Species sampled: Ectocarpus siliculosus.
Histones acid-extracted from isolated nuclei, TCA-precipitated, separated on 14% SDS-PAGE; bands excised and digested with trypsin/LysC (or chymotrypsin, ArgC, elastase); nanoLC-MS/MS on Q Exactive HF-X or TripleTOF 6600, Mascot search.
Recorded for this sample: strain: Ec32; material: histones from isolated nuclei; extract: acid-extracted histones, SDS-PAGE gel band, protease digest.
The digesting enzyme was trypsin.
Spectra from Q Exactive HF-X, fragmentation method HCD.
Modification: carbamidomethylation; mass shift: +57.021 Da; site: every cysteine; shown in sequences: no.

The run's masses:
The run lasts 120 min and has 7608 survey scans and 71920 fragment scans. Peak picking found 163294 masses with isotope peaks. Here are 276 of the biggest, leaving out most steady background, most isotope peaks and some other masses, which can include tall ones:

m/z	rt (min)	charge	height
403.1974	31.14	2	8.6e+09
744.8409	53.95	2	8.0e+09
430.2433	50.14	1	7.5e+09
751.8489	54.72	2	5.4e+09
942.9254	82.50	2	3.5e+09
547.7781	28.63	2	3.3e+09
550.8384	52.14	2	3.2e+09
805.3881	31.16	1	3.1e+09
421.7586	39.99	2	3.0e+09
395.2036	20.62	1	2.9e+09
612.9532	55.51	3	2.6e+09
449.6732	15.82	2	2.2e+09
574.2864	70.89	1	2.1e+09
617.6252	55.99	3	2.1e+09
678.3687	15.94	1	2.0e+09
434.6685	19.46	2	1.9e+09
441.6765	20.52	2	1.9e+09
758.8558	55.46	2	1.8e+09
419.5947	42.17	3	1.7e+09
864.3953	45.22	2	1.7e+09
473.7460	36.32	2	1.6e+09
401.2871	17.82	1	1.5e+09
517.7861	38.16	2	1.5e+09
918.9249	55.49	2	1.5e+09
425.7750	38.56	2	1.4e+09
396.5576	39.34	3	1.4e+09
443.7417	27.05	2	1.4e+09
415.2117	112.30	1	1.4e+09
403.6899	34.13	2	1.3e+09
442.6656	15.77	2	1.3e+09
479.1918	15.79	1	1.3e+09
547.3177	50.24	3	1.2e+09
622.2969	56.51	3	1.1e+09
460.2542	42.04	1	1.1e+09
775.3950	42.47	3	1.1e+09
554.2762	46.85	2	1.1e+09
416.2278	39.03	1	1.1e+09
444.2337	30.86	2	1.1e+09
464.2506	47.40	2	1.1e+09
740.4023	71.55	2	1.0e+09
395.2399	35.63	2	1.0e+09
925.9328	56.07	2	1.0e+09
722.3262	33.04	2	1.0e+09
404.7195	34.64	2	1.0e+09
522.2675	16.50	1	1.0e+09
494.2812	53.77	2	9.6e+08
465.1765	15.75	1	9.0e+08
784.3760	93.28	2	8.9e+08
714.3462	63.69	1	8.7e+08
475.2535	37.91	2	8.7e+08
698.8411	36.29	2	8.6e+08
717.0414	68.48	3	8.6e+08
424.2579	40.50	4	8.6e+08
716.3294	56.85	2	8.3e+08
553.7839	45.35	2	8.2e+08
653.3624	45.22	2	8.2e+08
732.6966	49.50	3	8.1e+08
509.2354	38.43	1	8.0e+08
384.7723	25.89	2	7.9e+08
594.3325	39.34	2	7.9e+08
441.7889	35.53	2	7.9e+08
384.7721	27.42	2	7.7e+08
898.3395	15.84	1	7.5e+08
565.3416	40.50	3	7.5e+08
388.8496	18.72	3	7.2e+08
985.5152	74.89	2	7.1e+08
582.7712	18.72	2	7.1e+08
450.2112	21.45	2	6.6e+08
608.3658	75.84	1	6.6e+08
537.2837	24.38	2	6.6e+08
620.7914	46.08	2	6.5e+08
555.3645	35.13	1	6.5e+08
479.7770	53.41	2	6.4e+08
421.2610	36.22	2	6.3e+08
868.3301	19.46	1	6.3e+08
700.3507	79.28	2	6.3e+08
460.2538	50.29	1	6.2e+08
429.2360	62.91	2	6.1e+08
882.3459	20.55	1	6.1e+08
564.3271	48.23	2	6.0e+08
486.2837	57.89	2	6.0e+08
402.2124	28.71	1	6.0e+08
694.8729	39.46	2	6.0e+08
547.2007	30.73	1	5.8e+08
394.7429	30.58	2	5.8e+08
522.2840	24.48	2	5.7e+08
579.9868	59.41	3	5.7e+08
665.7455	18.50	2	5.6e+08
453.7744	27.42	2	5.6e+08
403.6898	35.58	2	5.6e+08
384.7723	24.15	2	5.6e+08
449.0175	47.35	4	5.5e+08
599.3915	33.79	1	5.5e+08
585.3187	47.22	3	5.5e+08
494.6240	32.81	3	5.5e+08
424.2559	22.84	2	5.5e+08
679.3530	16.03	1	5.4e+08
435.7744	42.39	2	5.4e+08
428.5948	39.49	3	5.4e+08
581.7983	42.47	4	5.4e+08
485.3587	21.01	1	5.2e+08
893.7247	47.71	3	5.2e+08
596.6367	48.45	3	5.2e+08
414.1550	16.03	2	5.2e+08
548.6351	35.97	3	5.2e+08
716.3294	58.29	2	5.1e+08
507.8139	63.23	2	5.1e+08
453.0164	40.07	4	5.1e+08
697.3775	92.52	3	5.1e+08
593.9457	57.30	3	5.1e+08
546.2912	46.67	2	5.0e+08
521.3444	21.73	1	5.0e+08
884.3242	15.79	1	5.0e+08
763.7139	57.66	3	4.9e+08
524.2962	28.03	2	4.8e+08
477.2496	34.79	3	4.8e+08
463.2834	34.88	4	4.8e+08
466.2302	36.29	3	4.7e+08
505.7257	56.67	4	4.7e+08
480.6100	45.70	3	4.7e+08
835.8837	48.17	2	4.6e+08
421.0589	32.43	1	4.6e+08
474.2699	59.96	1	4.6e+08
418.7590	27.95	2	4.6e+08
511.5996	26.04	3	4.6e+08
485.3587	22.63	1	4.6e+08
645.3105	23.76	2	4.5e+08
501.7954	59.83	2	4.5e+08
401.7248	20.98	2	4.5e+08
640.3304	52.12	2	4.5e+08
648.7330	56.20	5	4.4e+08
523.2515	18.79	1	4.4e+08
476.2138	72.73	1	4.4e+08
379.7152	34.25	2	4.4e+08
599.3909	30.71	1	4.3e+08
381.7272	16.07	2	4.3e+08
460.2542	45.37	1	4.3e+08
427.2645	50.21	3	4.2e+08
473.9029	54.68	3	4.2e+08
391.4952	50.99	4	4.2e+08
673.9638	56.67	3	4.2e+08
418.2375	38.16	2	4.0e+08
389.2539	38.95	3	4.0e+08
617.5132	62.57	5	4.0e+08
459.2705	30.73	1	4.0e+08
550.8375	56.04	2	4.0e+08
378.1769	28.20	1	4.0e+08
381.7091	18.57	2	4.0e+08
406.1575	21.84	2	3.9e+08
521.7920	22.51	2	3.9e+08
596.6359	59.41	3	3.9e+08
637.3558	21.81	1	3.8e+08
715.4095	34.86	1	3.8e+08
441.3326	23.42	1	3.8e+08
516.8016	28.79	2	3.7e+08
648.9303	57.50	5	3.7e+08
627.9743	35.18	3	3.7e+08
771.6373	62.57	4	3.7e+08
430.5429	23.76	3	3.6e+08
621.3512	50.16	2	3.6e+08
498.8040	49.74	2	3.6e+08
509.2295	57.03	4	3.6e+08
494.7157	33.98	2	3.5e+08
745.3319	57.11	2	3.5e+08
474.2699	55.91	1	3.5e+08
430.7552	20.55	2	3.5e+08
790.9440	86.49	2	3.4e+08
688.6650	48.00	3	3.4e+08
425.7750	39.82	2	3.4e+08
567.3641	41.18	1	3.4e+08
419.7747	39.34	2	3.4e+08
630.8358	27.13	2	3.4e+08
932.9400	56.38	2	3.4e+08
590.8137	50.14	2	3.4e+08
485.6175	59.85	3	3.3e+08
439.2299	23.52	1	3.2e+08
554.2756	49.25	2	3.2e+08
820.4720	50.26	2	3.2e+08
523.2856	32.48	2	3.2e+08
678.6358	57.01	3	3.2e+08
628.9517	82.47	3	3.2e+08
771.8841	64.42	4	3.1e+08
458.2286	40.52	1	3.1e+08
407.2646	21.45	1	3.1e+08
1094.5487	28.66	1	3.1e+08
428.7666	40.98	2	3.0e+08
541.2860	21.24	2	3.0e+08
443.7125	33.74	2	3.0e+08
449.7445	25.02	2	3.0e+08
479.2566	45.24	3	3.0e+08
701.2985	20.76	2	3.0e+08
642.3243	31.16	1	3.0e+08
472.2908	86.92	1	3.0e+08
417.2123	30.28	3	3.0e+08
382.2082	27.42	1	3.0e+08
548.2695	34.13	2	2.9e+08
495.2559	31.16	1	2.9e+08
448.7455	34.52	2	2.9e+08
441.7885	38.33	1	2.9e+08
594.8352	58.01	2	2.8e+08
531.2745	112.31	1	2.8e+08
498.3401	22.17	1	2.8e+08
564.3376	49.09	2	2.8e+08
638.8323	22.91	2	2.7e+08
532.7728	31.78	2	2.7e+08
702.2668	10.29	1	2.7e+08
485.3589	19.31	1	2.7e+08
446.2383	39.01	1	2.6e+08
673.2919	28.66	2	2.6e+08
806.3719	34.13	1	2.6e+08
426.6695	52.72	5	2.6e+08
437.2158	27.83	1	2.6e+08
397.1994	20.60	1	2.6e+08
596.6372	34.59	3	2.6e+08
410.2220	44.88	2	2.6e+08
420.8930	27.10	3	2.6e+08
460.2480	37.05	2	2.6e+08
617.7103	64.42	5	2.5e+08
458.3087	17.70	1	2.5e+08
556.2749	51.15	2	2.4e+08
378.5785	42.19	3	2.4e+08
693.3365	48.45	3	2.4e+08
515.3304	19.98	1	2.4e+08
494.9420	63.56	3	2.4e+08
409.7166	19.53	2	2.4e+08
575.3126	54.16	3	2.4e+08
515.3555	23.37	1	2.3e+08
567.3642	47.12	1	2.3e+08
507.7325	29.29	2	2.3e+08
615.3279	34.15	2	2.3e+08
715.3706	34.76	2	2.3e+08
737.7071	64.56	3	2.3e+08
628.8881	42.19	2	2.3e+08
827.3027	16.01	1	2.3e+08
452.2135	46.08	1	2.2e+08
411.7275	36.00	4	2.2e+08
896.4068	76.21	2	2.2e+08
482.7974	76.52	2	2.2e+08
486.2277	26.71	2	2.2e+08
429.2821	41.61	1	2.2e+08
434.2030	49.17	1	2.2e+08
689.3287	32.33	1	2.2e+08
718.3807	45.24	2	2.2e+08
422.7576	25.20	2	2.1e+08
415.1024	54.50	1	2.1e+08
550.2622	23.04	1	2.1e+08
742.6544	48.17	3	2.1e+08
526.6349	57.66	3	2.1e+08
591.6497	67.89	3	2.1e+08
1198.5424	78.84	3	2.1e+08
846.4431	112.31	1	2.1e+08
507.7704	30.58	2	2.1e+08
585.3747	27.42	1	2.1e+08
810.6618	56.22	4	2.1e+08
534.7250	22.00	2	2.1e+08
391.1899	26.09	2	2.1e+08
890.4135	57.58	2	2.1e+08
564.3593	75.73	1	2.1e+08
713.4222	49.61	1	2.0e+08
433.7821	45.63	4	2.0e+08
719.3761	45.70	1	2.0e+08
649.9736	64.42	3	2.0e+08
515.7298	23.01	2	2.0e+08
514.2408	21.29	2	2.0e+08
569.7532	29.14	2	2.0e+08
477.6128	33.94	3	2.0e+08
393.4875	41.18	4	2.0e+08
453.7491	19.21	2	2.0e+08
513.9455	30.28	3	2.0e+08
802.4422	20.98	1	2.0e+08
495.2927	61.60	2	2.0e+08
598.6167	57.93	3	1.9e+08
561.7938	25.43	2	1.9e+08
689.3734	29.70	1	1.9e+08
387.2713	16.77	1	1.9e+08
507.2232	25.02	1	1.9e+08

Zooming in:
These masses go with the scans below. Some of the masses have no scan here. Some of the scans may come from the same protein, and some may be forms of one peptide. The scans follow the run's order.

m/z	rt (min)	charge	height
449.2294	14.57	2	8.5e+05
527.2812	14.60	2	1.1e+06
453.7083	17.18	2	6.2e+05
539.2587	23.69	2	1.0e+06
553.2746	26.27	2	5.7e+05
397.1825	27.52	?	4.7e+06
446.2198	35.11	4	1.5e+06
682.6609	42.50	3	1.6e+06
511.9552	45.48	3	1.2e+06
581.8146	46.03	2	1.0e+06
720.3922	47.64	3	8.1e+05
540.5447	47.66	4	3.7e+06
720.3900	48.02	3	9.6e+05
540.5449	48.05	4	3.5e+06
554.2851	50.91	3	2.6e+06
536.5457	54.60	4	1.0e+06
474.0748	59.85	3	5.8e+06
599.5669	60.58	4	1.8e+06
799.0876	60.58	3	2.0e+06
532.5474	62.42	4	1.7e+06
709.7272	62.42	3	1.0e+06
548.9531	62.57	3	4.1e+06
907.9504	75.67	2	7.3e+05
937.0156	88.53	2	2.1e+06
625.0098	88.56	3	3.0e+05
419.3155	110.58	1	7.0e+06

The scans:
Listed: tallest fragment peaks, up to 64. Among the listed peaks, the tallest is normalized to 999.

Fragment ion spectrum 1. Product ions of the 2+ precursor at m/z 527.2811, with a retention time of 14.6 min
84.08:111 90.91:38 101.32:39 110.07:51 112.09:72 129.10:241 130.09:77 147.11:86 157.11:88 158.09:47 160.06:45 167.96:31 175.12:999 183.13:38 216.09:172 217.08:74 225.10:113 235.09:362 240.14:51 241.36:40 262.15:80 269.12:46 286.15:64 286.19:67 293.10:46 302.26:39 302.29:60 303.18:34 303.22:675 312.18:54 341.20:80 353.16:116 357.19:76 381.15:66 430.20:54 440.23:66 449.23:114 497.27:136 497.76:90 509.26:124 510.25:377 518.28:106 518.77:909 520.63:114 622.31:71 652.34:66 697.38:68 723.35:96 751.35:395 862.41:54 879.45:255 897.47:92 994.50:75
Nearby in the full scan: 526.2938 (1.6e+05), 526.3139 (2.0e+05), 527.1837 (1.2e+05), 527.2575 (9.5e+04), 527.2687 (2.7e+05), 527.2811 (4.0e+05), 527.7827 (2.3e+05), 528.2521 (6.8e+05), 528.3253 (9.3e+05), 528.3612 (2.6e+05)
Plausible peptides:
* RAEQHEKR | probable
Source protein: NADH dehydrogenase [ubiquinone] 1 alpha subcomplex subunit 13 (Esi_0035_0036, D7FYS9)
Annotated peaks: 175.12 is y1, 518.77 is precursor-NH3(2+), 303.22 is y2, 751.35 is b6, 879.45 is b7, 449.23 is y7(2+), 84.08 is immonium K-NH3, 518.28 is precursor-H2O(2+), 723.35 is a6, 897.47 is y7, 157.11 is y1-H2O, 357.19 is b3, 112.09 is immonium R-NH3, 622.31 is b5, 697.38 is y5, 286.19 is y2-NH3, 440.23 is b7(2+), 862.41 is b7-NH3, 110.07 is immonium H, 158.09 is y1-NH3

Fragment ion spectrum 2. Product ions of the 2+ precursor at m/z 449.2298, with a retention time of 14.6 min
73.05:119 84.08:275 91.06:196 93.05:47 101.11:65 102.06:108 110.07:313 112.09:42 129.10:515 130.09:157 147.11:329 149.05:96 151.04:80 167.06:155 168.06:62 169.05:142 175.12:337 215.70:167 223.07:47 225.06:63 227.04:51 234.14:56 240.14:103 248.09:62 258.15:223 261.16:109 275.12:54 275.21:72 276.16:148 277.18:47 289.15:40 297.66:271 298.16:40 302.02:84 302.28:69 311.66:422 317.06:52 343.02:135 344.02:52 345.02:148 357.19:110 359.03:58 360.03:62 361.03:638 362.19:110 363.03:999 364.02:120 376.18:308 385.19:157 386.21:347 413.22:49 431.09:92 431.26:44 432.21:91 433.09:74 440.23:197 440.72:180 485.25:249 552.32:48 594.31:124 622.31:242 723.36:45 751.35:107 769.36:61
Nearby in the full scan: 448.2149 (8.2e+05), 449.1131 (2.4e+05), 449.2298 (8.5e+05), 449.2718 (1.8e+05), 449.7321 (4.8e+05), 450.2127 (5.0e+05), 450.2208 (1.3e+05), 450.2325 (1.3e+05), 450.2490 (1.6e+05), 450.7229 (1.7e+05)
Relative to scan 1, this peptide measures about 156.10 Da lighter. Recurring here: that scan's b3, b5 and b6. Moved by the same mass: that scan's y2 to 147.11 (y1 here).
Plausible peptides:
* RAEQHEK | uncertain
Source protein: NADH dehydrogenase [ubiquinone] 1 alpha subcomplex subunit 13 (Esi_0035_0036, D7FYS9), if the peptide is right
Annotated peaks: 129.10 is y1-H2O, 311.66 is b5(2+), 147.11 is y1, 110.07 is immonium H, 376.18 is b6(2+), 84.08 is immonium K-NH3, 485.25 is b4, 622.31 is b5, 258.15 is y2-H2O, 440.23 is precursor-H2O(2+), 440.72 is precursor-NH3(2+), 130.09 is y1-NH3, 276.16 is y2, 594.31 is a5, 357.19 is b3, 102.06 is immonium E, 751.35 is b6, 101.11 is immonium K, 413.22 is y3, 723.36 is a6, 112.09 is immonium R-NH3

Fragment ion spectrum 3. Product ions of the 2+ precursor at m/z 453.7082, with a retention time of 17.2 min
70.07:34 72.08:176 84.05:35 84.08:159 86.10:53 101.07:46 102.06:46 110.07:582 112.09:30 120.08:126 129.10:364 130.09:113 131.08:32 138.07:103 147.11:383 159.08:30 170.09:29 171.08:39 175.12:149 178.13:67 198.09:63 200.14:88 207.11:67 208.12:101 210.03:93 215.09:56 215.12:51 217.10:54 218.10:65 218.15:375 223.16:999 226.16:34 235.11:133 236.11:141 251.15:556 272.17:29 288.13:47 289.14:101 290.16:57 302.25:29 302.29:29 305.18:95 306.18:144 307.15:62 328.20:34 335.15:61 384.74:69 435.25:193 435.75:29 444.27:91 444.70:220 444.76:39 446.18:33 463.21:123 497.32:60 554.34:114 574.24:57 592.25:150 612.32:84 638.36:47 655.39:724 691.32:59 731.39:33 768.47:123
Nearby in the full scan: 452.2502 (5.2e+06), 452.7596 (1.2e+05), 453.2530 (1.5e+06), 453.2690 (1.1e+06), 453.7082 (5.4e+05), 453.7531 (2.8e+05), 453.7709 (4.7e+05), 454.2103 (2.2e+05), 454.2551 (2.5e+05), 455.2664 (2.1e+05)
Plausible peptides:
* QSVEQCR | probable
Source protein: K Homology domain-containing protein (Esi_0159_0027, D7FLD4)
Annotated peaks: 444.70 is precursor-H2O(2+), 72.08 is immonium V, 592.25 is y4, 175.12 is y1, 463.21 is y3, 198.09 is b2-H2O, 335.15 is y2, 691.32 is y5, 574.24 is y4-H2O, 102.06 is immonium E, 101.07 is a1, 84.05 is immonium E-H2O, 446.18 is y3-NH3, 112.09 is immonium R-NH3
Likely co-fragmented peptide: HITGPKPR/2 at m/z 453.27, with 251.15 is b2, 272.17 is y2, 497.32 is y4, 554.34 is y5, 655.39 is y6, 768.47 is y7

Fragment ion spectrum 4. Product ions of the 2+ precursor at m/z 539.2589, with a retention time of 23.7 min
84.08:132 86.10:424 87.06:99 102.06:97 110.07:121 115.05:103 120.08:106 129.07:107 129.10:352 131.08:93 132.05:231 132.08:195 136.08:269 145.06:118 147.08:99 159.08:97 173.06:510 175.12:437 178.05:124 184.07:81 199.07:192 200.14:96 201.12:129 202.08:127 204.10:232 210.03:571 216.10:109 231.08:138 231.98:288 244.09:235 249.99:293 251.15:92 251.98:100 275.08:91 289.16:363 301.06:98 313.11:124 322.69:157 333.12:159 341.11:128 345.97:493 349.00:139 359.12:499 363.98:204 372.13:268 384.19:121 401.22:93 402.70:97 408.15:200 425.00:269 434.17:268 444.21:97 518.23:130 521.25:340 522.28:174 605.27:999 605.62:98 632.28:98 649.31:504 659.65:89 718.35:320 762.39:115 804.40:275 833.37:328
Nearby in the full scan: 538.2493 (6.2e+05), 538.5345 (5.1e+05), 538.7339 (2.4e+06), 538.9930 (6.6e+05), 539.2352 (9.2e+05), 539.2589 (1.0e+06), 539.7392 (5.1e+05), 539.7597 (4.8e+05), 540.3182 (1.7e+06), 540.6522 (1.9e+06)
Plausible peptides:
* GGSNIQSMQR | secure
Source protein: K Homology domain-containing protein (Esi_0159_0027, D7FLD4)
Annotated peaks: 649.31 is y5, 175.12 is y1, 86.10 is immonium L/I, 521.25 is y4, 202.08 is b3, 762.39 is y6, 115.05 is b2, 87.06 is a2, 632.28 is y5-NH3, 184.07 is b3-H2O

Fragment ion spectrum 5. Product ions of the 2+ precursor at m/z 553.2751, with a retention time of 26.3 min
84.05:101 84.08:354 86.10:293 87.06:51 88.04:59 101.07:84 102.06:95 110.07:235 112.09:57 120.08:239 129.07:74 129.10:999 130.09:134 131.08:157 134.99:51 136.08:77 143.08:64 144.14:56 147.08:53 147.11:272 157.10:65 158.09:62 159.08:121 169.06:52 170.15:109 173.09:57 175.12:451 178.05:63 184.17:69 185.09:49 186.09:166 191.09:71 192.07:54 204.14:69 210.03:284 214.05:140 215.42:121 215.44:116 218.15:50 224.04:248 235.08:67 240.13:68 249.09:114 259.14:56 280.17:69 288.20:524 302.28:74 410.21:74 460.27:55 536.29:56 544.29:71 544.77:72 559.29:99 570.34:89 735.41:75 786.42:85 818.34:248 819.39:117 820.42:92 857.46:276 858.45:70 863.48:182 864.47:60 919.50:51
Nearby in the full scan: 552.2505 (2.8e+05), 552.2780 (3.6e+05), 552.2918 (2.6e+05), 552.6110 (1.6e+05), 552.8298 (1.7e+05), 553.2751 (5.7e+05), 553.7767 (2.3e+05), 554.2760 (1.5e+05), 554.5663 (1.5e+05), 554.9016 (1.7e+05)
Plausible peptides:
* TM[+15.9949]AGGLGAAAGGR | favoured
Source protein: Uncharacterized protein (Esi_0176_0004, D8LGP9), if the peptide is right
Annotated peaks: 175.12 is y1, 86.10 is immonium L/I, 857.46 is y11, 249.09 is b2, 559.29 is y7, 786.42 is y10, 544.77 is precursor-NH3(2+), 158.09 is y1-NH3, 112.09 is immonium R-NH3, 185.09 is b2-CH4SO

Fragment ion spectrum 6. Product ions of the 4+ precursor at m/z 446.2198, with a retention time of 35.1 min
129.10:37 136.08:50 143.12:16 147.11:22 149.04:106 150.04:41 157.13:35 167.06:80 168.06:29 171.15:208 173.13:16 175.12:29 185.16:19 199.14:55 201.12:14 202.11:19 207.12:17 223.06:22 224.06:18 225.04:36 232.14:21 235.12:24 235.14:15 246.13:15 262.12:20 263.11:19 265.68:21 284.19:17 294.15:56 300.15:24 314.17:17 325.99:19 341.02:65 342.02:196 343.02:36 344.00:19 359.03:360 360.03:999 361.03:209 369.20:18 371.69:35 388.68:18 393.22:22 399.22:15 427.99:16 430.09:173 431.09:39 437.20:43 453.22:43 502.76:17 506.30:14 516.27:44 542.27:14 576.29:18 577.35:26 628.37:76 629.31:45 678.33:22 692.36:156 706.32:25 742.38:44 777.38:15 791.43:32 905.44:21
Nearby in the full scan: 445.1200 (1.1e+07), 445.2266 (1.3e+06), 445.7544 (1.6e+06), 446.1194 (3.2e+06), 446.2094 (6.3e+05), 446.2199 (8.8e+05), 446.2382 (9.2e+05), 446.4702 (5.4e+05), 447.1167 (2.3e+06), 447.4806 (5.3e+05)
Plausible peptides: no reliable match

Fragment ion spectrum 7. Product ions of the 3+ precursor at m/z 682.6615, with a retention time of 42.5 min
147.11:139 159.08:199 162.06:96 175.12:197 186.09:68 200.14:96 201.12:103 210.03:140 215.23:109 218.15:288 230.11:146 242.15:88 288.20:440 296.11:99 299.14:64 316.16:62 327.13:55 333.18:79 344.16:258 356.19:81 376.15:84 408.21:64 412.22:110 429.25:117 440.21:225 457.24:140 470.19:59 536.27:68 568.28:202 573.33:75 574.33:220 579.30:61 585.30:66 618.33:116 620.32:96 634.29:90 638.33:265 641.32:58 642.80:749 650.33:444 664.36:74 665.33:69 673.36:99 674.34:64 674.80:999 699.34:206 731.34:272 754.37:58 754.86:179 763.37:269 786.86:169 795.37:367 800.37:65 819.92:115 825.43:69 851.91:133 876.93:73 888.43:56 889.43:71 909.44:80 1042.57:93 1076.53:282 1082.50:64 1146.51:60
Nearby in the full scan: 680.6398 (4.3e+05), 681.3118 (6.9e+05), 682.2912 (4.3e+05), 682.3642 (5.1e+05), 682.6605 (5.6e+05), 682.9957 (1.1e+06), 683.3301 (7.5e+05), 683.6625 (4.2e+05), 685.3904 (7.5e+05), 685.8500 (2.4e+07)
Plausible peptides:
* TGANIQIPGEADANDRTM[+15.9949]R | secure
Source protein: K Homology domain-containing protein (Esi_0159_0027, D7FLD4)
Annotated peaks: 674.80 is y12(2+), 642.80 is y12-CH4SO(2+), 795.37 is y14(2+), 731.34 is y13(2+), 763.37 is y14-CH4SO(2+), 344.16 is b4, 440.21 is y7(2+), 699.34 is y13-CH4SO(2+), 568.28 is b6-NH3, 159.08 is b2, 175.12 is y1, 786.86 is y14-NH3(2+), 230.11 is b3, 457.24 is b5, 851.91 is y15(2+), 429.25 is a5, 819.92 is y15-CH4SO(2+), 356.19 is int NIQ, 585.30 is b6, 408.21 is y7-CH4SO(2+), 316.16 is a4, 579.30 is y4, 470.19 is int PGEAD, 327.13 is b4-NH3

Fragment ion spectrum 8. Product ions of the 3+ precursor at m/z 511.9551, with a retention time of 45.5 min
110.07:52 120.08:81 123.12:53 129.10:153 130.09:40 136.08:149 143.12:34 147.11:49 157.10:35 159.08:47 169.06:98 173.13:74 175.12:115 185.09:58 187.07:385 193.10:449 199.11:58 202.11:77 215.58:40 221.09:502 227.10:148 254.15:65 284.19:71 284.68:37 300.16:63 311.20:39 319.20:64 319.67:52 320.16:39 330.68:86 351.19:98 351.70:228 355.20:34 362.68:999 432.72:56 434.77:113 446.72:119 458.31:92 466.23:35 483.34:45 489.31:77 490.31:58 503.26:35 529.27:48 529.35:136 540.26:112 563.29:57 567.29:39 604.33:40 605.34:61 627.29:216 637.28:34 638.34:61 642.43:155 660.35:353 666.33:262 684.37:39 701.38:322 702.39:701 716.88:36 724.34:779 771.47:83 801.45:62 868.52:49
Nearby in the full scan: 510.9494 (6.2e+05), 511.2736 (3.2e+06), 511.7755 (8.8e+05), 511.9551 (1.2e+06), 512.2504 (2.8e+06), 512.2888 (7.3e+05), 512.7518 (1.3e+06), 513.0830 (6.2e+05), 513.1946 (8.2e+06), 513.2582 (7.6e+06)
Plausible peptides:
* SLGRDHPEIAGILR | secure
Source protein: Tetratricopeptide repeat family (Esi_0045_0041, D7G1G7)
Annotated peaks: 666.33 is b6, 642.43 is y6, 529.35 is y5, 446.72 is b8(2+), 175.12 is y1, 434.77 is y8(2+), 458.31 is y4, 771.47 is y7, 173.13 is a2, 638.34 is a6, 110.07 is immonium H, 868.52 is y8, 529.27 is b5, 567.29 is b11(2+), 503.26 is b9(2+)
Likely co-fragmented peptide: EGLPSAM[+15.9949]FR/2 at m/z 512.25, with 187.07 is b2, 300.16 is b3, 540.26 is y4, 627.29 is y5, 724.34 is y6

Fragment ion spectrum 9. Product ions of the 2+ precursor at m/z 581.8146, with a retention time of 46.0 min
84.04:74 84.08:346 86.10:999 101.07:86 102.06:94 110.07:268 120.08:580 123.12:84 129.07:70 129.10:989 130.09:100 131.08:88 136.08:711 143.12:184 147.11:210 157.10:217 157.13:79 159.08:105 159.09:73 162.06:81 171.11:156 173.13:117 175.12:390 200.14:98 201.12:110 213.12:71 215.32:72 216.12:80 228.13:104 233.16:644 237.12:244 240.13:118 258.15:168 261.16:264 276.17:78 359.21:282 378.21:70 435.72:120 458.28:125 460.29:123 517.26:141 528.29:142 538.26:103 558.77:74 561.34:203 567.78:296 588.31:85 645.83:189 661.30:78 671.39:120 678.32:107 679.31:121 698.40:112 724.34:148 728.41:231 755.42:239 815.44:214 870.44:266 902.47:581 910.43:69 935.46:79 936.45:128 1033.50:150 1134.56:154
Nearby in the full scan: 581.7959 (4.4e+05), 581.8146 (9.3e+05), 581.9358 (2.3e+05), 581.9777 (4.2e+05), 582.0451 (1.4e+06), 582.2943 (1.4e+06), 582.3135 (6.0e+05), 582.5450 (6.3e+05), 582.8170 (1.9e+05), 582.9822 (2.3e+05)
Plausible peptides:
* LFSSGGGVVPSR | secure
Source protein: Uncharacterized protein (Esi_0176_0004, D8LGP9)
Annotated peaks: 86.10 is immonium L/I, 233.16 is a2, 902.47 is y10, 120.08 is immonium F, 175.12 is y1, 359.21 is y3, 261.16 is b2, 728.41 is y8, 815.44 is y9, 458.28 is y4, 671.39 is y7
Likely co-fragmented peptide: KYSQGNVSAVGVTYDGHTALTR/4 at m/z 581.80, with 276.17 is y2, 460.29 is y4, 561.34 is y5, 678.32 is b6, 698.40 is y6, 755.42 is y7, 870.44 is y8, 935.46 is b9, 1134.56 is y10

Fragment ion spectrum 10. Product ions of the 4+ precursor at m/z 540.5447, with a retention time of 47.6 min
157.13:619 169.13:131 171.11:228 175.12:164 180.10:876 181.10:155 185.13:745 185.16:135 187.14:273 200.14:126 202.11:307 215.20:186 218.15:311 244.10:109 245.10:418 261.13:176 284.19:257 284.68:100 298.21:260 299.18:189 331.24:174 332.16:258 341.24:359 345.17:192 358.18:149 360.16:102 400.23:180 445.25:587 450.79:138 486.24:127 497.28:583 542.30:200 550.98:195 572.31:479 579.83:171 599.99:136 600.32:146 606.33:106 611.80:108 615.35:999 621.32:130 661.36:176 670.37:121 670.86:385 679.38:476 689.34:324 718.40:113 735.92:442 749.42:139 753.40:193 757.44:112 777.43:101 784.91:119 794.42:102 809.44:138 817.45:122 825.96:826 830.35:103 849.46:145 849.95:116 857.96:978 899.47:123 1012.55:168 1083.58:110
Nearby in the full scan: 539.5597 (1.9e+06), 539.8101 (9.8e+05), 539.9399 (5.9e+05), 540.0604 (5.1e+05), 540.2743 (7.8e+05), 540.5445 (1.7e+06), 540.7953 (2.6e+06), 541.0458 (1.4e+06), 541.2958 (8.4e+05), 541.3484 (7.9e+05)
Plausible peptides:
* IALM[+15.9949]PM[+15.9949]LQAEEDRKAVLAK | secure
Source protein: NADH dehydrogenase [ubiquinone] 1 alpha subcomplex subunit 13 (Esi_0035_0036, D7FYS9)
Annotated peaks: 615.35 is y11(2+), 857.96 is y15(2+), 825.96 is y15-CH4SO(2+), 185.13 is b2, 157.13 is a2, 445.25 is b4, 572.31 is y15(3+), 679.38 is y12(2+), 735.92 is y13(2+), 245.10 is int M[+15.9949]P, 670.86 is y12-NH3(2+), 689.34 is b6, 218.15 is y2, 298.21 is b3, 332.16 is int ALM[+15.9949], 171.11 is int AV, 542.30 is b5, 400.23 is int DRK, 261.13 is int LM[+15.9949], 331.24 is y3, 579.83 is y10(2+), 358.18 is int LM[+15.9949]P, 809.44 is y14(2+), 450.79 is y8(2+), 621.32 is y16(3+), 486.24 is int PM[+15.9949]LQ, 200.14 is y2-H2O, 670.37 is y12-H2O(2+)

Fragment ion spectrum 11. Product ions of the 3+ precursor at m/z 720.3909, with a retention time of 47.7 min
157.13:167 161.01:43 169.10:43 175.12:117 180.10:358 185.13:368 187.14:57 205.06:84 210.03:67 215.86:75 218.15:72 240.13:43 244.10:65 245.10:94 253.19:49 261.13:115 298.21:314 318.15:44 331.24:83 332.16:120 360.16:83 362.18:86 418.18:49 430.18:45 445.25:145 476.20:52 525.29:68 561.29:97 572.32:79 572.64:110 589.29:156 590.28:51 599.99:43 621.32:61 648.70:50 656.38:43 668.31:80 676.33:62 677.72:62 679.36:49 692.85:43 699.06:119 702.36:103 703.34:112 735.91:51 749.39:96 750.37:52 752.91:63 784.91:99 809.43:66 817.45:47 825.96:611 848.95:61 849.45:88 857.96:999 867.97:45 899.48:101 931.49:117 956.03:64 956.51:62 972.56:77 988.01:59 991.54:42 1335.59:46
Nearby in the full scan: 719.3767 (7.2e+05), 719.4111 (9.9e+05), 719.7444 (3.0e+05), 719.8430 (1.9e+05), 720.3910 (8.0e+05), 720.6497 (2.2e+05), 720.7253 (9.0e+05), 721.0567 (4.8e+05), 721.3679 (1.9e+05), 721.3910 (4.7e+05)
Same neutral mass as scan 10, in a different charge state and at about the same time. Shared peaks include that scan's b3, b4, y2, y3, y13(2+), y14(2+), y15(2+) and y16(3+).
Plausible peptides:
* IALM[+15.9949]PM[+15.9949]LQAEEDRKAVLAK | probable
Source protein: NADH dehydrogenase [ubiquinone] 1 alpha subcomplex subunit 13 (Esi_0035_0036, D7FYS9)
Annotated peaks: 857.96 is y15(2+), 825.96 is y15-CH4SO(2+), 185.13 is b2, 298.21 is b3, 157.13 is a2, 445.25 is b4, 332.16 is int ALM[+15.9949], 699.06 is precursor-CH4SO(3+), 931.49 is y16(2+), 899.48 is y16-CH4SO(2+), 849.45 is y15-NH3(2+), 331.24 is y3, 218.15 is y2, 809.43 is y14(2+), 956.03 is y17-CH4SO(2+), 621.32 is y16(3+), 848.95 is y15-H2O(2+), 988.01 is y17(2+), 735.91 is y13(2+), 679.36 is y12(2+)

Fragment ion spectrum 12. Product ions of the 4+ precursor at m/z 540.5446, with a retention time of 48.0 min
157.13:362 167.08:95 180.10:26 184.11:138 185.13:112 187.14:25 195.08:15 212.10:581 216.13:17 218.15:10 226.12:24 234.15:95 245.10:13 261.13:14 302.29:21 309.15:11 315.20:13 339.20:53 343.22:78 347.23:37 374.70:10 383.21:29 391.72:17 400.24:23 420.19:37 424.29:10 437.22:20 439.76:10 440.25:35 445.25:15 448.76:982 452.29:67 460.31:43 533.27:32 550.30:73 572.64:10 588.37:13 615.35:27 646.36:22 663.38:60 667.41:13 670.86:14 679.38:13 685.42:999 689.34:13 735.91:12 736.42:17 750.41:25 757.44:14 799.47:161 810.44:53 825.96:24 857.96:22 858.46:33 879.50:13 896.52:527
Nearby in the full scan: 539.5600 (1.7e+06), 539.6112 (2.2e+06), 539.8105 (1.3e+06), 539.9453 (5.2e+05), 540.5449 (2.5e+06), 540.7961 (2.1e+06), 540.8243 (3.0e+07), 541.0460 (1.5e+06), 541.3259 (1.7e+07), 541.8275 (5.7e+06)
The same precursor as scan 10 and at about the same time. The peaks in common include scan 10's b2, b4, b6, y2, y11(2+), y12(2+), y13(2+) and y15(2+).
Plausible peptides:
* IALM[+15.9949]PM[+15.9949]LQAEEDRKAVLAK | probable
Source protein: NADH dehydrogenase [ubiquinone] 1 alpha subcomplex subunit 13 (Esi_0035_0036, D7FYS9)
Annotated peaks: 157.13 is a2, 185.13 is b2, 858.46 is y15(2+) M+1, 615.35 is y11(2+), 825.96 is y15-CH4SO(2+), 857.96 is y15(2+), 736.42 is y13(2+) M+1, 445.25 is b4, 670.86 is y12-NH3(2+), 689.34 is b6, 679.38 is y12(2+), 735.91 is y13(2+), 218.15 is y2
Likely co-fragmented peptide: AIPNPQLISK/2 at m/z 540.82, with 234.15 is y2, 347.23 is y3, 460.31 is y4, 588.37 is y5, 685.42 is y6, 799.47 is y7, 896.52 is y8

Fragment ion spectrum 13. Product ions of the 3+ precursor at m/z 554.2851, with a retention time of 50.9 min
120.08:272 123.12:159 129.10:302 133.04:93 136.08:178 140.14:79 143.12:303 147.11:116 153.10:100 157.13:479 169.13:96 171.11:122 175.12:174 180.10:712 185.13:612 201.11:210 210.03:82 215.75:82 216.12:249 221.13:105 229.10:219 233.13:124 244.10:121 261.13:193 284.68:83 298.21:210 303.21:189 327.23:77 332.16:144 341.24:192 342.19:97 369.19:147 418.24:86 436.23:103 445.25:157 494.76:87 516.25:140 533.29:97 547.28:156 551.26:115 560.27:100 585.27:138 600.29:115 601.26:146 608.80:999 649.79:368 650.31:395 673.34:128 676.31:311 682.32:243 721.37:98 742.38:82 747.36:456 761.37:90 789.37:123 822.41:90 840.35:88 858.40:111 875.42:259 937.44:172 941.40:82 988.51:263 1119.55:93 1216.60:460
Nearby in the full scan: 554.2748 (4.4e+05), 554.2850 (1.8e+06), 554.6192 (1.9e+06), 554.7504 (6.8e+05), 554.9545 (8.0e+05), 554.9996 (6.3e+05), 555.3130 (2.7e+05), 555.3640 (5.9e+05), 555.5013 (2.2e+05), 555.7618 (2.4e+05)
Compared with scan 12, the neutral mass is about 498.32 Da lighter. The peaks in common include scan 12's b2 and b4. Moved by the same mass, divided by the ion's charge: scan 12's y15(2+) to 608.80 (y10(2+) here).
Plausible peptides:
* IALM[+15.9949]PMLQAEEDRK | secure
Source protein: NADH dehydrogenase [ubiquinone] 1 alpha subcomplex subunit 13 (Esi_0035_0036, D7FYS9)
Annotated peaks: 608.80 is y10(2+), 185.13 is b2, 157.13 is a2, 1216.60 is y10, 747.36 is y6, 129.10 is y1-H2O, 988.51 is y8, 875.42 is y7, 682.32 is y11(2+), 229.10 is int PM, 201.11 is int PM-CO, 298.21 is b3, 261.13 is int LM[+15.9949], 303.21 is y2, 445.25 is b4, 547.28 is y4, 332.16 is int ALM[+15.9949], 673.34 is b6, 147.11 is y1, 600.29 is y10-NH3(2+), 858.40 is y7-NH3, 342.19 is int PML, 1119.55 is y9, 494.76 is y8(2+), 418.24 is y3

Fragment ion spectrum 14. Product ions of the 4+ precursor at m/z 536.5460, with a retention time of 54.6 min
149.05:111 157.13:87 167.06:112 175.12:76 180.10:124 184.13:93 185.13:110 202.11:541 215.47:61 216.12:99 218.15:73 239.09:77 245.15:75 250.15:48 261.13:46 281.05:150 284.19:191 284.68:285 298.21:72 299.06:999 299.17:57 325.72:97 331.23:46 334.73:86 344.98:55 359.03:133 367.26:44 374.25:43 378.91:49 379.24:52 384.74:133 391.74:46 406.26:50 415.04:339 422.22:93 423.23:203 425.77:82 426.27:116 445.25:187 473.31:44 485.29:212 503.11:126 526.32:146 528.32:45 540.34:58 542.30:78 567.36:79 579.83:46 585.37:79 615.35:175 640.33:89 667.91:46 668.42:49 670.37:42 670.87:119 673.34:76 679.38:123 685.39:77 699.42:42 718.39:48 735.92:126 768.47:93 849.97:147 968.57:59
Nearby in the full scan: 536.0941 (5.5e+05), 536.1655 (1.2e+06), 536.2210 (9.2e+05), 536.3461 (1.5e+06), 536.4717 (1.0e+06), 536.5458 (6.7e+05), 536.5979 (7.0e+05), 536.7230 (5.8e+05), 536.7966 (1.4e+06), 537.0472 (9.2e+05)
Against scan 12, this peptide measures about 15.99 Da lighter. The peaks in common include scan 12's b2, b4, y2, y11(2+), y12(2+) and y13(2+). Shifted by that mass, divided by the ion's charge: scan 12's b6 to 673.34, y15(2+) to 849.97.
Plausible peptides:
* IALM[+15.9949]PMLQAEEDRKAVLAK | secure
Source protein: NADH dehydrogenase [ubiquinone] 1 alpha subcomplex subunit 13 (Esi_0035_0036, D7FYS9)
Annotated peaks: 445.25 is b4, 615.35 is y11(2+), 849.97 is y15(2+), 735.92 is y13(2+), 679.38 is y12(2+), 670.87 is y12-NH3(2+), 185.13 is b2, 157.13 is a2, 542.30 is b5, 673.34 is b6, 218.15 is y2, 298.21 is b3, 579.83 is y10(2+), 331.23 is y3, 670.37 is y12-H2O(2+)

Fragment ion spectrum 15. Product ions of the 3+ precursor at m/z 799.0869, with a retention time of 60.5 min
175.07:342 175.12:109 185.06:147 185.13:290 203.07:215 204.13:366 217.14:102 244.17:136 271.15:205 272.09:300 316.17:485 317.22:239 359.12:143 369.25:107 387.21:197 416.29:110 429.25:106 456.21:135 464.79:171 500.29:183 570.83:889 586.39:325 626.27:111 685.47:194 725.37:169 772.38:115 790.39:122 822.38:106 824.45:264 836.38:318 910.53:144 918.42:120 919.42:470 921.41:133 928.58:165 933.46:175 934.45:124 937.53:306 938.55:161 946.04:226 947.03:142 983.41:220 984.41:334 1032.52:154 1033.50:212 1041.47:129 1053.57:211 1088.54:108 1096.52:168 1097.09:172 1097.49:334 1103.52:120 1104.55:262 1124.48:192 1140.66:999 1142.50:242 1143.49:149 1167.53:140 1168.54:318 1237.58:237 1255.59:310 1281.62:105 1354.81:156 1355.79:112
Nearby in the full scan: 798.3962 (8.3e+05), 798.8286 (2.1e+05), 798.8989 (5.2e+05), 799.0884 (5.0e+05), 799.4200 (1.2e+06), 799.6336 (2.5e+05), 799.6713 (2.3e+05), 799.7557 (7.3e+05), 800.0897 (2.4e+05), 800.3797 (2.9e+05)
Plausible peptides:
* DSSSQATNHLTIPDDKVGLVIGK | secure
Source protein: K Homology domain-containing protein (Esi_0159_0027, D7FLD4)
Annotated peaks: 1140.66 is y11, 570.83 is y11(2+), 204.13 is y2, 175.07 is a2, 586.39 is y6, 1255.59 is b12, 937.53 is y18-NH3(2+), 272.09 is b3-H2O, 1142.50 is b11, 317.22 is y3, 1237.58 is b12-H2O, 946.04 is y18(2+), 203.07 is b2, 1053.57 is y20(2+), 685.47 is y7, 1124.48 is b11-H2O, 1097.09 is y21(2+), 464.79 is y9(2+), 928.58 is y9, 1354.81 is y13, 185.06 is b2-H2O, 910.53 is y17(2+), 359.12 is b4-H2O, 456.21 is int PDDK, 1041.47 is b10, 416.29 is y4, 369.25 is int VGLV
Likely co-fragmented peptide: LAMLAIM[+15.9949]GEM[+15.9949]VQEK/2 at m/z 798.40, with 185.13 is b2, 316.17 is b3, 429.25 is b4, 500.29 is b5, 836.38 is y7, 983.41 is y8, 1167.53 is y10

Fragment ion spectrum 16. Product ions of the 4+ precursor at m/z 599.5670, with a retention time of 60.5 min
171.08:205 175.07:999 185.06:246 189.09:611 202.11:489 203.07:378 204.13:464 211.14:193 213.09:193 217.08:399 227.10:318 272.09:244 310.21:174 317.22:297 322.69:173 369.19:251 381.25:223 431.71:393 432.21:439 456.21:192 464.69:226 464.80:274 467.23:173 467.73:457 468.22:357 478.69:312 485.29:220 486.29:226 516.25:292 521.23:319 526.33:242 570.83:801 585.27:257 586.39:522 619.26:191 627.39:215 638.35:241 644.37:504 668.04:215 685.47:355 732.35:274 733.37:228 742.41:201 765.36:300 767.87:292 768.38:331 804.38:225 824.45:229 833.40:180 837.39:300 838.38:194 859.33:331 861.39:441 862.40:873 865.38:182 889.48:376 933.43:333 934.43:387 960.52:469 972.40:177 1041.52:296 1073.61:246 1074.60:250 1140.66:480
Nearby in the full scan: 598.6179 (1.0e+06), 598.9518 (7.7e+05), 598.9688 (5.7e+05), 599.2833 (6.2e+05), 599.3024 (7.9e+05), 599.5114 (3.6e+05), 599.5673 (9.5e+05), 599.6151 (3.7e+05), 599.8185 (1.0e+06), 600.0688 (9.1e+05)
Same neutral mass as scan 15, in a different charge state and at about the same time. Shared peaks include that scan's b2, y2, y3, y6, y9(2+), y11 and y11(2+).
Plausible peptides:
* DSSSQATNHLTIPDDKVGLVIGK | probable
Source protein: K Homology domain-containing protein (Esi_0159_0027, D7FLD4)
Annotated peaks: 175.07 is a2, 570.83 is y11(2+), 586.39 is y6, 1140.66 is y11, 204.13 is y2, 203.07 is b2, 521.23 is b10(2+), 317.22 is y3, 464.80 is y9(2+), 185.06 is b2-H2O, 272.09 is b3-H2O, 464.69 is b9(2+), 627.39 is y12(2+), 456.21 is int PDDK

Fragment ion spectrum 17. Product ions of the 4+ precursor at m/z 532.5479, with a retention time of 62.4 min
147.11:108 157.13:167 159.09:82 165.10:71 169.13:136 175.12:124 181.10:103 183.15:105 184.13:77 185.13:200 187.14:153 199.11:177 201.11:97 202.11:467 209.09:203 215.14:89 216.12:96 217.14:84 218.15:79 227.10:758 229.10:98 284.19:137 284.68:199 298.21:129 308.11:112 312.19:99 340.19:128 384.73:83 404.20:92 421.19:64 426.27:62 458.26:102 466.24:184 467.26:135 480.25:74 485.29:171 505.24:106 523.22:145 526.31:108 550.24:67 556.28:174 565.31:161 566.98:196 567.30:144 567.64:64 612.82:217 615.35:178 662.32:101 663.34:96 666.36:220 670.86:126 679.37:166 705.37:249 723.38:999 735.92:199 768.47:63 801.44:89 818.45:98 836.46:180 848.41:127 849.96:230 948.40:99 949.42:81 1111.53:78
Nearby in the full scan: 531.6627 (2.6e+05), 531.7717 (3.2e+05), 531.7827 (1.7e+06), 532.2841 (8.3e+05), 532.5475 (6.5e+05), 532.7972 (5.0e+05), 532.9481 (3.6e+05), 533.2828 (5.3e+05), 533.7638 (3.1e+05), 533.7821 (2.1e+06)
Against scan 14, this peptide measures about 15.99 Da lighter. Shared peaks include scan 14's b2, b3, y2, y11(2+), y12(2+), y13(2+) and y15(2+).
Plausible peptides:
* IALMPMLQAEEDRKAVLAK | secure
Source protein: NADH dehydrogenase [ubiquinone] 1 alpha subcomplex subunit 13 (Esi_0035_0036, D7FYS9)
Annotated peaks: 849.96 is y15(2+), 185.13 is b2, 735.92 is y13(2+), 566.98 is y15(3+), 615.35 is y11(2+), 157.13 is a2, 679.37 is y12(2+), 298.21 is b3, 670.86 is y12-NH3(2+), 147.11 is y1, 801.44 is y14(2+), 218.15 is y2

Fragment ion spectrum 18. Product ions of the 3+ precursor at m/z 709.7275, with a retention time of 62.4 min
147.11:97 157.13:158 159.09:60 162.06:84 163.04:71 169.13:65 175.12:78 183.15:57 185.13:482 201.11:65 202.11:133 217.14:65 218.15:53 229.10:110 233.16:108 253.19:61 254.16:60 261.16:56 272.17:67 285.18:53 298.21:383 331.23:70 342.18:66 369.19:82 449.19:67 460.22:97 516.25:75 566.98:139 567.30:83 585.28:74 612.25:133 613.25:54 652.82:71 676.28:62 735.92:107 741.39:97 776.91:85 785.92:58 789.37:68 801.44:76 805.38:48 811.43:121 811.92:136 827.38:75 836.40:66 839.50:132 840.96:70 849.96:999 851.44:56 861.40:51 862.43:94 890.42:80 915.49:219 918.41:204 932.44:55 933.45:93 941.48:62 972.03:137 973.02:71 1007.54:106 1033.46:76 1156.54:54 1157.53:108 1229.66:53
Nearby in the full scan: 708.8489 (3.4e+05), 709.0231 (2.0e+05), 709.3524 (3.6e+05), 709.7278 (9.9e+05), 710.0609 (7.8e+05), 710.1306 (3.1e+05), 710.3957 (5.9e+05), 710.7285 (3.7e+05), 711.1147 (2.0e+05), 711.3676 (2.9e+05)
Same neutral mass as scan 17, at another charge and at about the same time. The peaks in common include that scan's b2, b3, y1, y2, y13(2+), y14(2+) and y15(2+).
Plausible peptides:
* IALMPMLQAEEDRKAVLAK | secure
Source protein: NADH dehydrogenase [ubiquinone] 1 alpha subcomplex subunit 13 (Esi_0035_0036, D7FYS9)
Annotated peaks: 849.96 is y15(2+), 185.13 is b2, 298.21 is b3, 915.49 is y16(2+), 157.13 is a2, 972.03 is y17(2+), 229.10 is int MP, 735.92 is y13(2+), 1007.54 is y18(2+), 147.11 is y1, 801.44 is y14(2+), 331.23 is y3, 840.96 is y15-H2O(2+), 342.18 is int LMP, 201.11 is int MP-CO, 218.15 is y2

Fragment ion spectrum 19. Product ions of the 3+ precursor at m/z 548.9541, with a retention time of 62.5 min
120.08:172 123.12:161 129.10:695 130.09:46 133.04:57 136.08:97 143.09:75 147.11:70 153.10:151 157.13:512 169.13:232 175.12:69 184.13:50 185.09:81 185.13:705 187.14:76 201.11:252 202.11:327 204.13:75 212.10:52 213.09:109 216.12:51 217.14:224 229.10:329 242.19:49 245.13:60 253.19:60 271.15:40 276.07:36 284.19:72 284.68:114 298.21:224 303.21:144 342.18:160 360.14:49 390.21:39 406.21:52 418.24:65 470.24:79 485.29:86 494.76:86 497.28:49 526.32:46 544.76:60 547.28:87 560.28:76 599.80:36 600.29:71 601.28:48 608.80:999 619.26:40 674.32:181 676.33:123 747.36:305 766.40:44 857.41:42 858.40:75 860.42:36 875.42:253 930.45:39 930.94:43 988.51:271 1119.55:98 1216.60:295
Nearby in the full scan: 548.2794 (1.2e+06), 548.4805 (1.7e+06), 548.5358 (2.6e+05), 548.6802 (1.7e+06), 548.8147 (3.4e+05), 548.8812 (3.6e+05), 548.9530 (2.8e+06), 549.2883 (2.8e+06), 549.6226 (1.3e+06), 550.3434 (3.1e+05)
Against scan 13, the neutral mass is about 15.99 Da lighter. The peaks in common include scan 13's y4, y6, y7, y8, y8(2+), y9, y10 and y10(2+). Moved by the same mass, divided by the ion's charge: scan 13's y11(2+) to 674.32.
Plausible peptides:
* IALMPMLQAEEDRK | secure
Source protein: NADH dehydrogenase [ubiquinone] 1 alpha subcomplex subunit 13 (Esi_0035_0036, D7FYS9)
Annotated peaks: 608.80 is y10(2+), 185.13 is b2, 129.10 is y1-H2O, 157.13 is a2, 229.10 is int MP, 747.36 is y6, 1216.60 is y10, 988.51 is y8, 875.42 is y7, 201.11 is int MP-CO, 298.21 is b3, 674.32 is y11(2+), 342.18 is int LMP, 303.21 is y2, 676.33 is y5, 1119.55 is y9, 547.28 is y4, 494.76 is y8(2+), 470.24 is int PMLQ, 560.28 is y9(2+), 858.40 is y7-NH3, 600.29 is y10-NH3(2+), 147.11 is y1, 418.24 is y3, 360.14 is int MPM, 130.09 is y1-NH3, 857.41 is y7-H2O, 599.80 is y10-H2O(2+)

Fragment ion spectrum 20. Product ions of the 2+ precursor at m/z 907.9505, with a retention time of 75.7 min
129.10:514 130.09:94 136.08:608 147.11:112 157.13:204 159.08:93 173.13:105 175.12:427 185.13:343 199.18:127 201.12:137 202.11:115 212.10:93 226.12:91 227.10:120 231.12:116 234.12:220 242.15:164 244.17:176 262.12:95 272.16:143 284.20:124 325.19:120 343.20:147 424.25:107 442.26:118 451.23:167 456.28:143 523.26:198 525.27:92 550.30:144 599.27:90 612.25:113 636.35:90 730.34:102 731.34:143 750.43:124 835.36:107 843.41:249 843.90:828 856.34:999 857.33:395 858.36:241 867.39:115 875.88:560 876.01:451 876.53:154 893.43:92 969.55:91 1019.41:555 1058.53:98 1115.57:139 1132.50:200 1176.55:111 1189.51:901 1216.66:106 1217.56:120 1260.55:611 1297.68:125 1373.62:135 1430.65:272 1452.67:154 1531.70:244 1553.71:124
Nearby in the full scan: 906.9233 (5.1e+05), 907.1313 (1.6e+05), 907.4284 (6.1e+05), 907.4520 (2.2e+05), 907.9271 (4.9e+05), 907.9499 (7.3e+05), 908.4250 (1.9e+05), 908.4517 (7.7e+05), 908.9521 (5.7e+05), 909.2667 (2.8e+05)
Plausible peptides:
* ALVTGLAGLYPCTYCR | secure
Source protein: Sulfhydryl oxidase (Erv1, D8LI47)
Annotated peaks: 856.34 is y6, 1189.51 is y9, 1260.55 is y10, 136.08 is immonium Y, 1019.41 is y7, 175.12 is y1, 185.13 is b2, 1430.65 is y12, 1531.70 is y13, 157.13 is a2, 1132.50 is y8, 242.15 is int GLA, 343.20 is int TGLA, 272.16 is int TGL, 201.12 is int VT, 1373.62 is y11, 284.20 is b3, 442.26 is b5, 424.25 is b5-H2O, 173.13 is int VT-CO, 159.08 is int TG, 599.27 is y4

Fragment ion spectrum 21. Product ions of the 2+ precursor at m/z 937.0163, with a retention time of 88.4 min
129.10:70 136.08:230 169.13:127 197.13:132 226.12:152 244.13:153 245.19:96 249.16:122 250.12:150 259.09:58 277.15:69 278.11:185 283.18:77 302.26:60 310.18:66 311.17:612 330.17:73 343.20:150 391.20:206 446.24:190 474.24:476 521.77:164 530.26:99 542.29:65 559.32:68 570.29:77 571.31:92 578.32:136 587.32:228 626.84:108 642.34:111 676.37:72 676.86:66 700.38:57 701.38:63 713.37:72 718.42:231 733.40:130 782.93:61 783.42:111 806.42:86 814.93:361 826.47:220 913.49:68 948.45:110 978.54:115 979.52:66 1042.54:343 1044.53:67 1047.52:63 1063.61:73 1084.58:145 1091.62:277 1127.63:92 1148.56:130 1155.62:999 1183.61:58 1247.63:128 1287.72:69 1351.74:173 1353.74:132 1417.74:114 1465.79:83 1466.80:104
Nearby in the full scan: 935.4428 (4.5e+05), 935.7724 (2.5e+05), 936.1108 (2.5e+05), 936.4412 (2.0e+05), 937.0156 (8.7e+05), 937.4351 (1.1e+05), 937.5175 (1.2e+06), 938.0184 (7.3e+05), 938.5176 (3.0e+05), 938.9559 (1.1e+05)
Plausible peptides:
* GSVVLGLVTVTM[+15.9949]AVGYYK | probable
Source protein: NADH dehydrogenase [ubiquinone] 1 alpha subcomplex subunit 13 (Esi_0035_0036, D7FYS9)
Annotated peaks: 136.08 is immonium Y, 244.13 is b3, 226.12 is b3-H2O, 343.20 is b4, 1084.58 is y10-CH4SO, 1353.74 is y13-CH4SO, 1148.56 is y10, 1247.63 is y11, 1417.74 is y13, 948.45 is y8, 530.26 is y4, 129.10 is y1-H2O, 310.18 is y2, 1047.52 is y9, 700.38 is y6

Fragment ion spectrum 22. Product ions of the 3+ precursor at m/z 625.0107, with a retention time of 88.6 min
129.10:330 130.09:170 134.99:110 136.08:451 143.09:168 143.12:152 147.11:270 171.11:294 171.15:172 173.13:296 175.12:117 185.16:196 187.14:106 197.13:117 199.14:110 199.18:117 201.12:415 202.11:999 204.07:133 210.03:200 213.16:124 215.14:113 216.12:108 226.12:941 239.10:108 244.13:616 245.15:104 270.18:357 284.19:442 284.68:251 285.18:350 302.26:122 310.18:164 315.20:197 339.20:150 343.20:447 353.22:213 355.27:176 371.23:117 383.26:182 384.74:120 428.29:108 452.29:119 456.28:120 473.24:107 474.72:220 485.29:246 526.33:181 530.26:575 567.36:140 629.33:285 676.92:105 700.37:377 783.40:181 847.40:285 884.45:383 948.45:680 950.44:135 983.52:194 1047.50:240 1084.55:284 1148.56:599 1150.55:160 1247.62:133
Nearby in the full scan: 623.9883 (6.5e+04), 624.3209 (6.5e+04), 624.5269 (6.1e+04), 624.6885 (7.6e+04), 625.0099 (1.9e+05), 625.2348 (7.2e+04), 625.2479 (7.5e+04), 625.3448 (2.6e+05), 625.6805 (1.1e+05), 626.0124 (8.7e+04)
The same neutral mass as scan 21, in a different charge state and at about the same time. Recurring here: that scan's b4, y2, y4, y6, y8, y9, y10 and y11.
Plausible peptides:
* GSVVLGLVTVTM[+15.9949]AVGYYK | secure
Source protein: NADH dehydrogenase [ubiquinone] 1 alpha subcomplex subunit 13 (Esi_0035_0036, D7FYS9)
Annotated peaks: 226.12 is b3-H2O, 948.45 is y8, 244.13 is b3, 1148.56 is y10, 530.26 is y4, 136.08 is immonium Y, 343.20 is b4, 201.12 is int VT, 884.45 is y8-CH4SO, 700.37 is y6, 270.18 is int VLG, 129.10 is y1-H2O, 173.13 is int VT-CO, 171.11 is int LG, 847.40 is y7, 629.33 is y5, 147.11 is y1, 1047.50 is y9, 474.72 is y8(2+), 315.20 is a4, 185.16 is int VL-CO, 983.52 is y9-CH4SO, 383.26 is int VLGL, 783.40 is y7-CH4SO, 171.15 is int VV-CO, 130.09 is y1-NH3, 310.18 is y2, 143.12 is int LG-CO, 1247.62 is y11, 213.16 is int VL, 456.28 is b5, 199.14 is int VV, 428.29 is a5, 473.24 is y3

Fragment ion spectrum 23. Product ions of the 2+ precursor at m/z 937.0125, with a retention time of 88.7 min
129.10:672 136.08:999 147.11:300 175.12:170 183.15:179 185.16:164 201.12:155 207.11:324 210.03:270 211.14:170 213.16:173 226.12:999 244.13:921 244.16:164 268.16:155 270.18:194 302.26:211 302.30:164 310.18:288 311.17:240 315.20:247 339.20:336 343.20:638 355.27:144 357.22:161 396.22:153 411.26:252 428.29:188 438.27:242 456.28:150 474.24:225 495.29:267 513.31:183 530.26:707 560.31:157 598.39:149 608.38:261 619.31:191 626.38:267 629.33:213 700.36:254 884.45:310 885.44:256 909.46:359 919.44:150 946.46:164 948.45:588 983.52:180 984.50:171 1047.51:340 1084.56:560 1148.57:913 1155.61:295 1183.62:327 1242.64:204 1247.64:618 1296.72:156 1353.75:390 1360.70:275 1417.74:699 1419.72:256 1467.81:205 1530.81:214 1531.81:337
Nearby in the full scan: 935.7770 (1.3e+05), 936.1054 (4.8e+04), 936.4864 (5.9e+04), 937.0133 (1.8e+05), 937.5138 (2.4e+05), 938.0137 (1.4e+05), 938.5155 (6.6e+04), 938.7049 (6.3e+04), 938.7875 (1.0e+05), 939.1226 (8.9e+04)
The same neutral mass as scan 22, at another charge and at about the same time. Recurring here: that scan's y2, y4, y5, y6, y8, y9, y10 and y11.
Plausible peptides:
* GSVVLGLVTVTM[+15.9949]AVGYYK | secure
Source protein: NADH dehydrogenase [ubiquinone] 1 alpha subcomplex subunit 13 (Esi_0035_0036, D7FYS9)
Annotated peaks: 136.08 is immonium Y, 226.12 is b3-H2O, 244.13 is b3, 1148.57 is y10, 530.26 is y4, 1417.74 is y13, 129.10 is y1-H2O, 343.20 is b4, 1247.64 is y11, 948.45 is y8, 1084.56 is y10-CH4SO, 1047.51 is y9, 1531.81 is y14 M+1, 884.45 is y8-CH4SO, 147.11 is y1, 310.18 is y2, 1360.70 is y12, 495.29 is b6-H2O, 626.38 is b7, 608.38 is b7-H2O, 700.36 is y6, 315.20 is a4, 438.27 is b5-H2O, 1530.81 is y14, 629.33 is y5, 270.18 is int VLG, 428.29 is a5, 513.31 is b6, 983.52 is y9-CH4SO, 213.16 is int VL, 185.16 is int VL-CO, 1296.72 is y12-CH4SO, 201.12 is int VT, 456.28 is b5, 598.39 is a7

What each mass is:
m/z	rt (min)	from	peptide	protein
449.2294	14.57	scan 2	RAEQHEK (uncertain)	NADH dehydrogenase [ubiquinone] 1 alpha subcomplex subunit 13 (D7FYS9), if the peptide is right
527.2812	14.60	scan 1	RAEQHEKR	NADH dehydrogenase [ubiquinone] 1 alpha subcomplex subunit 13 (D7FYS9)
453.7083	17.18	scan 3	QSVEQCR	K Homology domain-containing protein (D7FLD4)
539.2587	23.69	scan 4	GGSNIQSMQR	K Homology domain-containing protein (D7FLD4)
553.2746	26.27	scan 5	TM[+15.9949]AGGLGAAAGGR (uncertain)	Uncharacterized protein (D8LGP9), if the peptide is right
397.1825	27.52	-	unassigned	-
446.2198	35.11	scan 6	unassigned	-
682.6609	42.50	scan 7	TGANIQIPGEADANDRTM[+15.9949]R	K Homology domain-containing protein (D7FLD4)
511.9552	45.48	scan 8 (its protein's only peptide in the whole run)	SLGRDHPEIAGILR	Tetratricopeptide repeat family (D7G1G7) (rests on one peptide)
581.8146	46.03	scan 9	LFSSGGGVVPSR	Uncharacterized protein (D8LGP9)
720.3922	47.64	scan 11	IALM[+15.9949]PM[+15.9949]LQAEEDRKAVLAK	NADH dehydrogenase [ubiquinone] 1 alpha subcomplex subunit 13 (D7FYS9)
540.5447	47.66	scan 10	IALM[+15.9949]PM[+15.9949]LQAEEDRKAVLAK	NADH dehydrogenase [ubiquinone] 1 alpha subcomplex subunit 13 (D7FYS9)
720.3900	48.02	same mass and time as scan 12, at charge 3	IALM[+15.9949]PM[+15.9949]LQAEEDRKAVLAK	NADH dehydrogenase [ubiquinone] 1 alpha subcomplex subunit 13 (D7FYS9)
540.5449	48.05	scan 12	IALM[+15.9949]PM[+15.9949]LQAEEDRKAVLAK	NADH dehydrogenase [ubiquinone] 1 alpha subcomplex subunit 13 (D7FYS9)
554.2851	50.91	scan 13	IALM[+15.9949]PMLQAEEDRK	NADH dehydrogenase [ubiquinone] 1 alpha subcomplex subunit 13 (D7FYS9)
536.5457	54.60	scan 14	IALM[+15.9949]PMLQAEEDRKAVLAK	NADH dehydrogenase [ubiquinone] 1 alpha subcomplex subunit 13 (D7FYS9)
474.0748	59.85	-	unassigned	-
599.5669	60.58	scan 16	DSSSQATNHLTIPDDKVGLVIGK	K Homology domain-containing protein (D7FLD4)
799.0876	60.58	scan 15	DSSSQATNHLTIPDDKVGLVIGK	K Homology domain-containing protein (D7FLD4)
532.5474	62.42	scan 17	IALMPMLQAEEDRKAVLAK	NADH dehydrogenase [ubiquinone] 1 alpha subcomplex subunit 13 (D7FYS9)
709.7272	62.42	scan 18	IALMPMLQAEEDRKAVLAK	NADH dehydrogenase [ubiquinone] 1 alpha subcomplex subunit 13 (D7FYS9)
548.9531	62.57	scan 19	IALMPMLQAEEDRK	NADH dehydrogenase [ubiquinone] 1 alpha subcomplex subunit 13 (D7FYS9)
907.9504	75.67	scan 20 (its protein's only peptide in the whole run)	ALVTGLAGLYPCTYCR	Erv1 (rests on one peptide)
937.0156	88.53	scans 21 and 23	GSVVLGLVTVTM[+15.9949]AVGYYK	NADH dehydrogenase [ubiquinone] 1 alpha subcomplex subunit 13 (D7FYS9)
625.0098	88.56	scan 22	GSVVLGLVTVTM[+15.9949]AVGYYK	NADH dehydrogenase [ubiquinone] 1 alpha subcomplex subunit 13 (D7FYS9)
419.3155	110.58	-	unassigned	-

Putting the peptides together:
- Scans 1, 10, 11, 12, 13, 14, 17, 18, 19, 21, 22 and 23: 4 peptides of NADH dehydrogenase [ubiquinone] 1 alpha subcomplex subunit 13 (Esi_0035_0036, D7FYS9). These scans cover residues 37-54, 63-70 and 74-92 of its 116 residues. Scan 2 may belong here too.
- Scans 3, 4, 7, 15 and 16: 4 peptides of K Homology domain-containing protein (Esi_0159_0027, D7FLD4). These scans cover residues 237-246, 276-282, 319-341 and 353-371 of its 637 residues.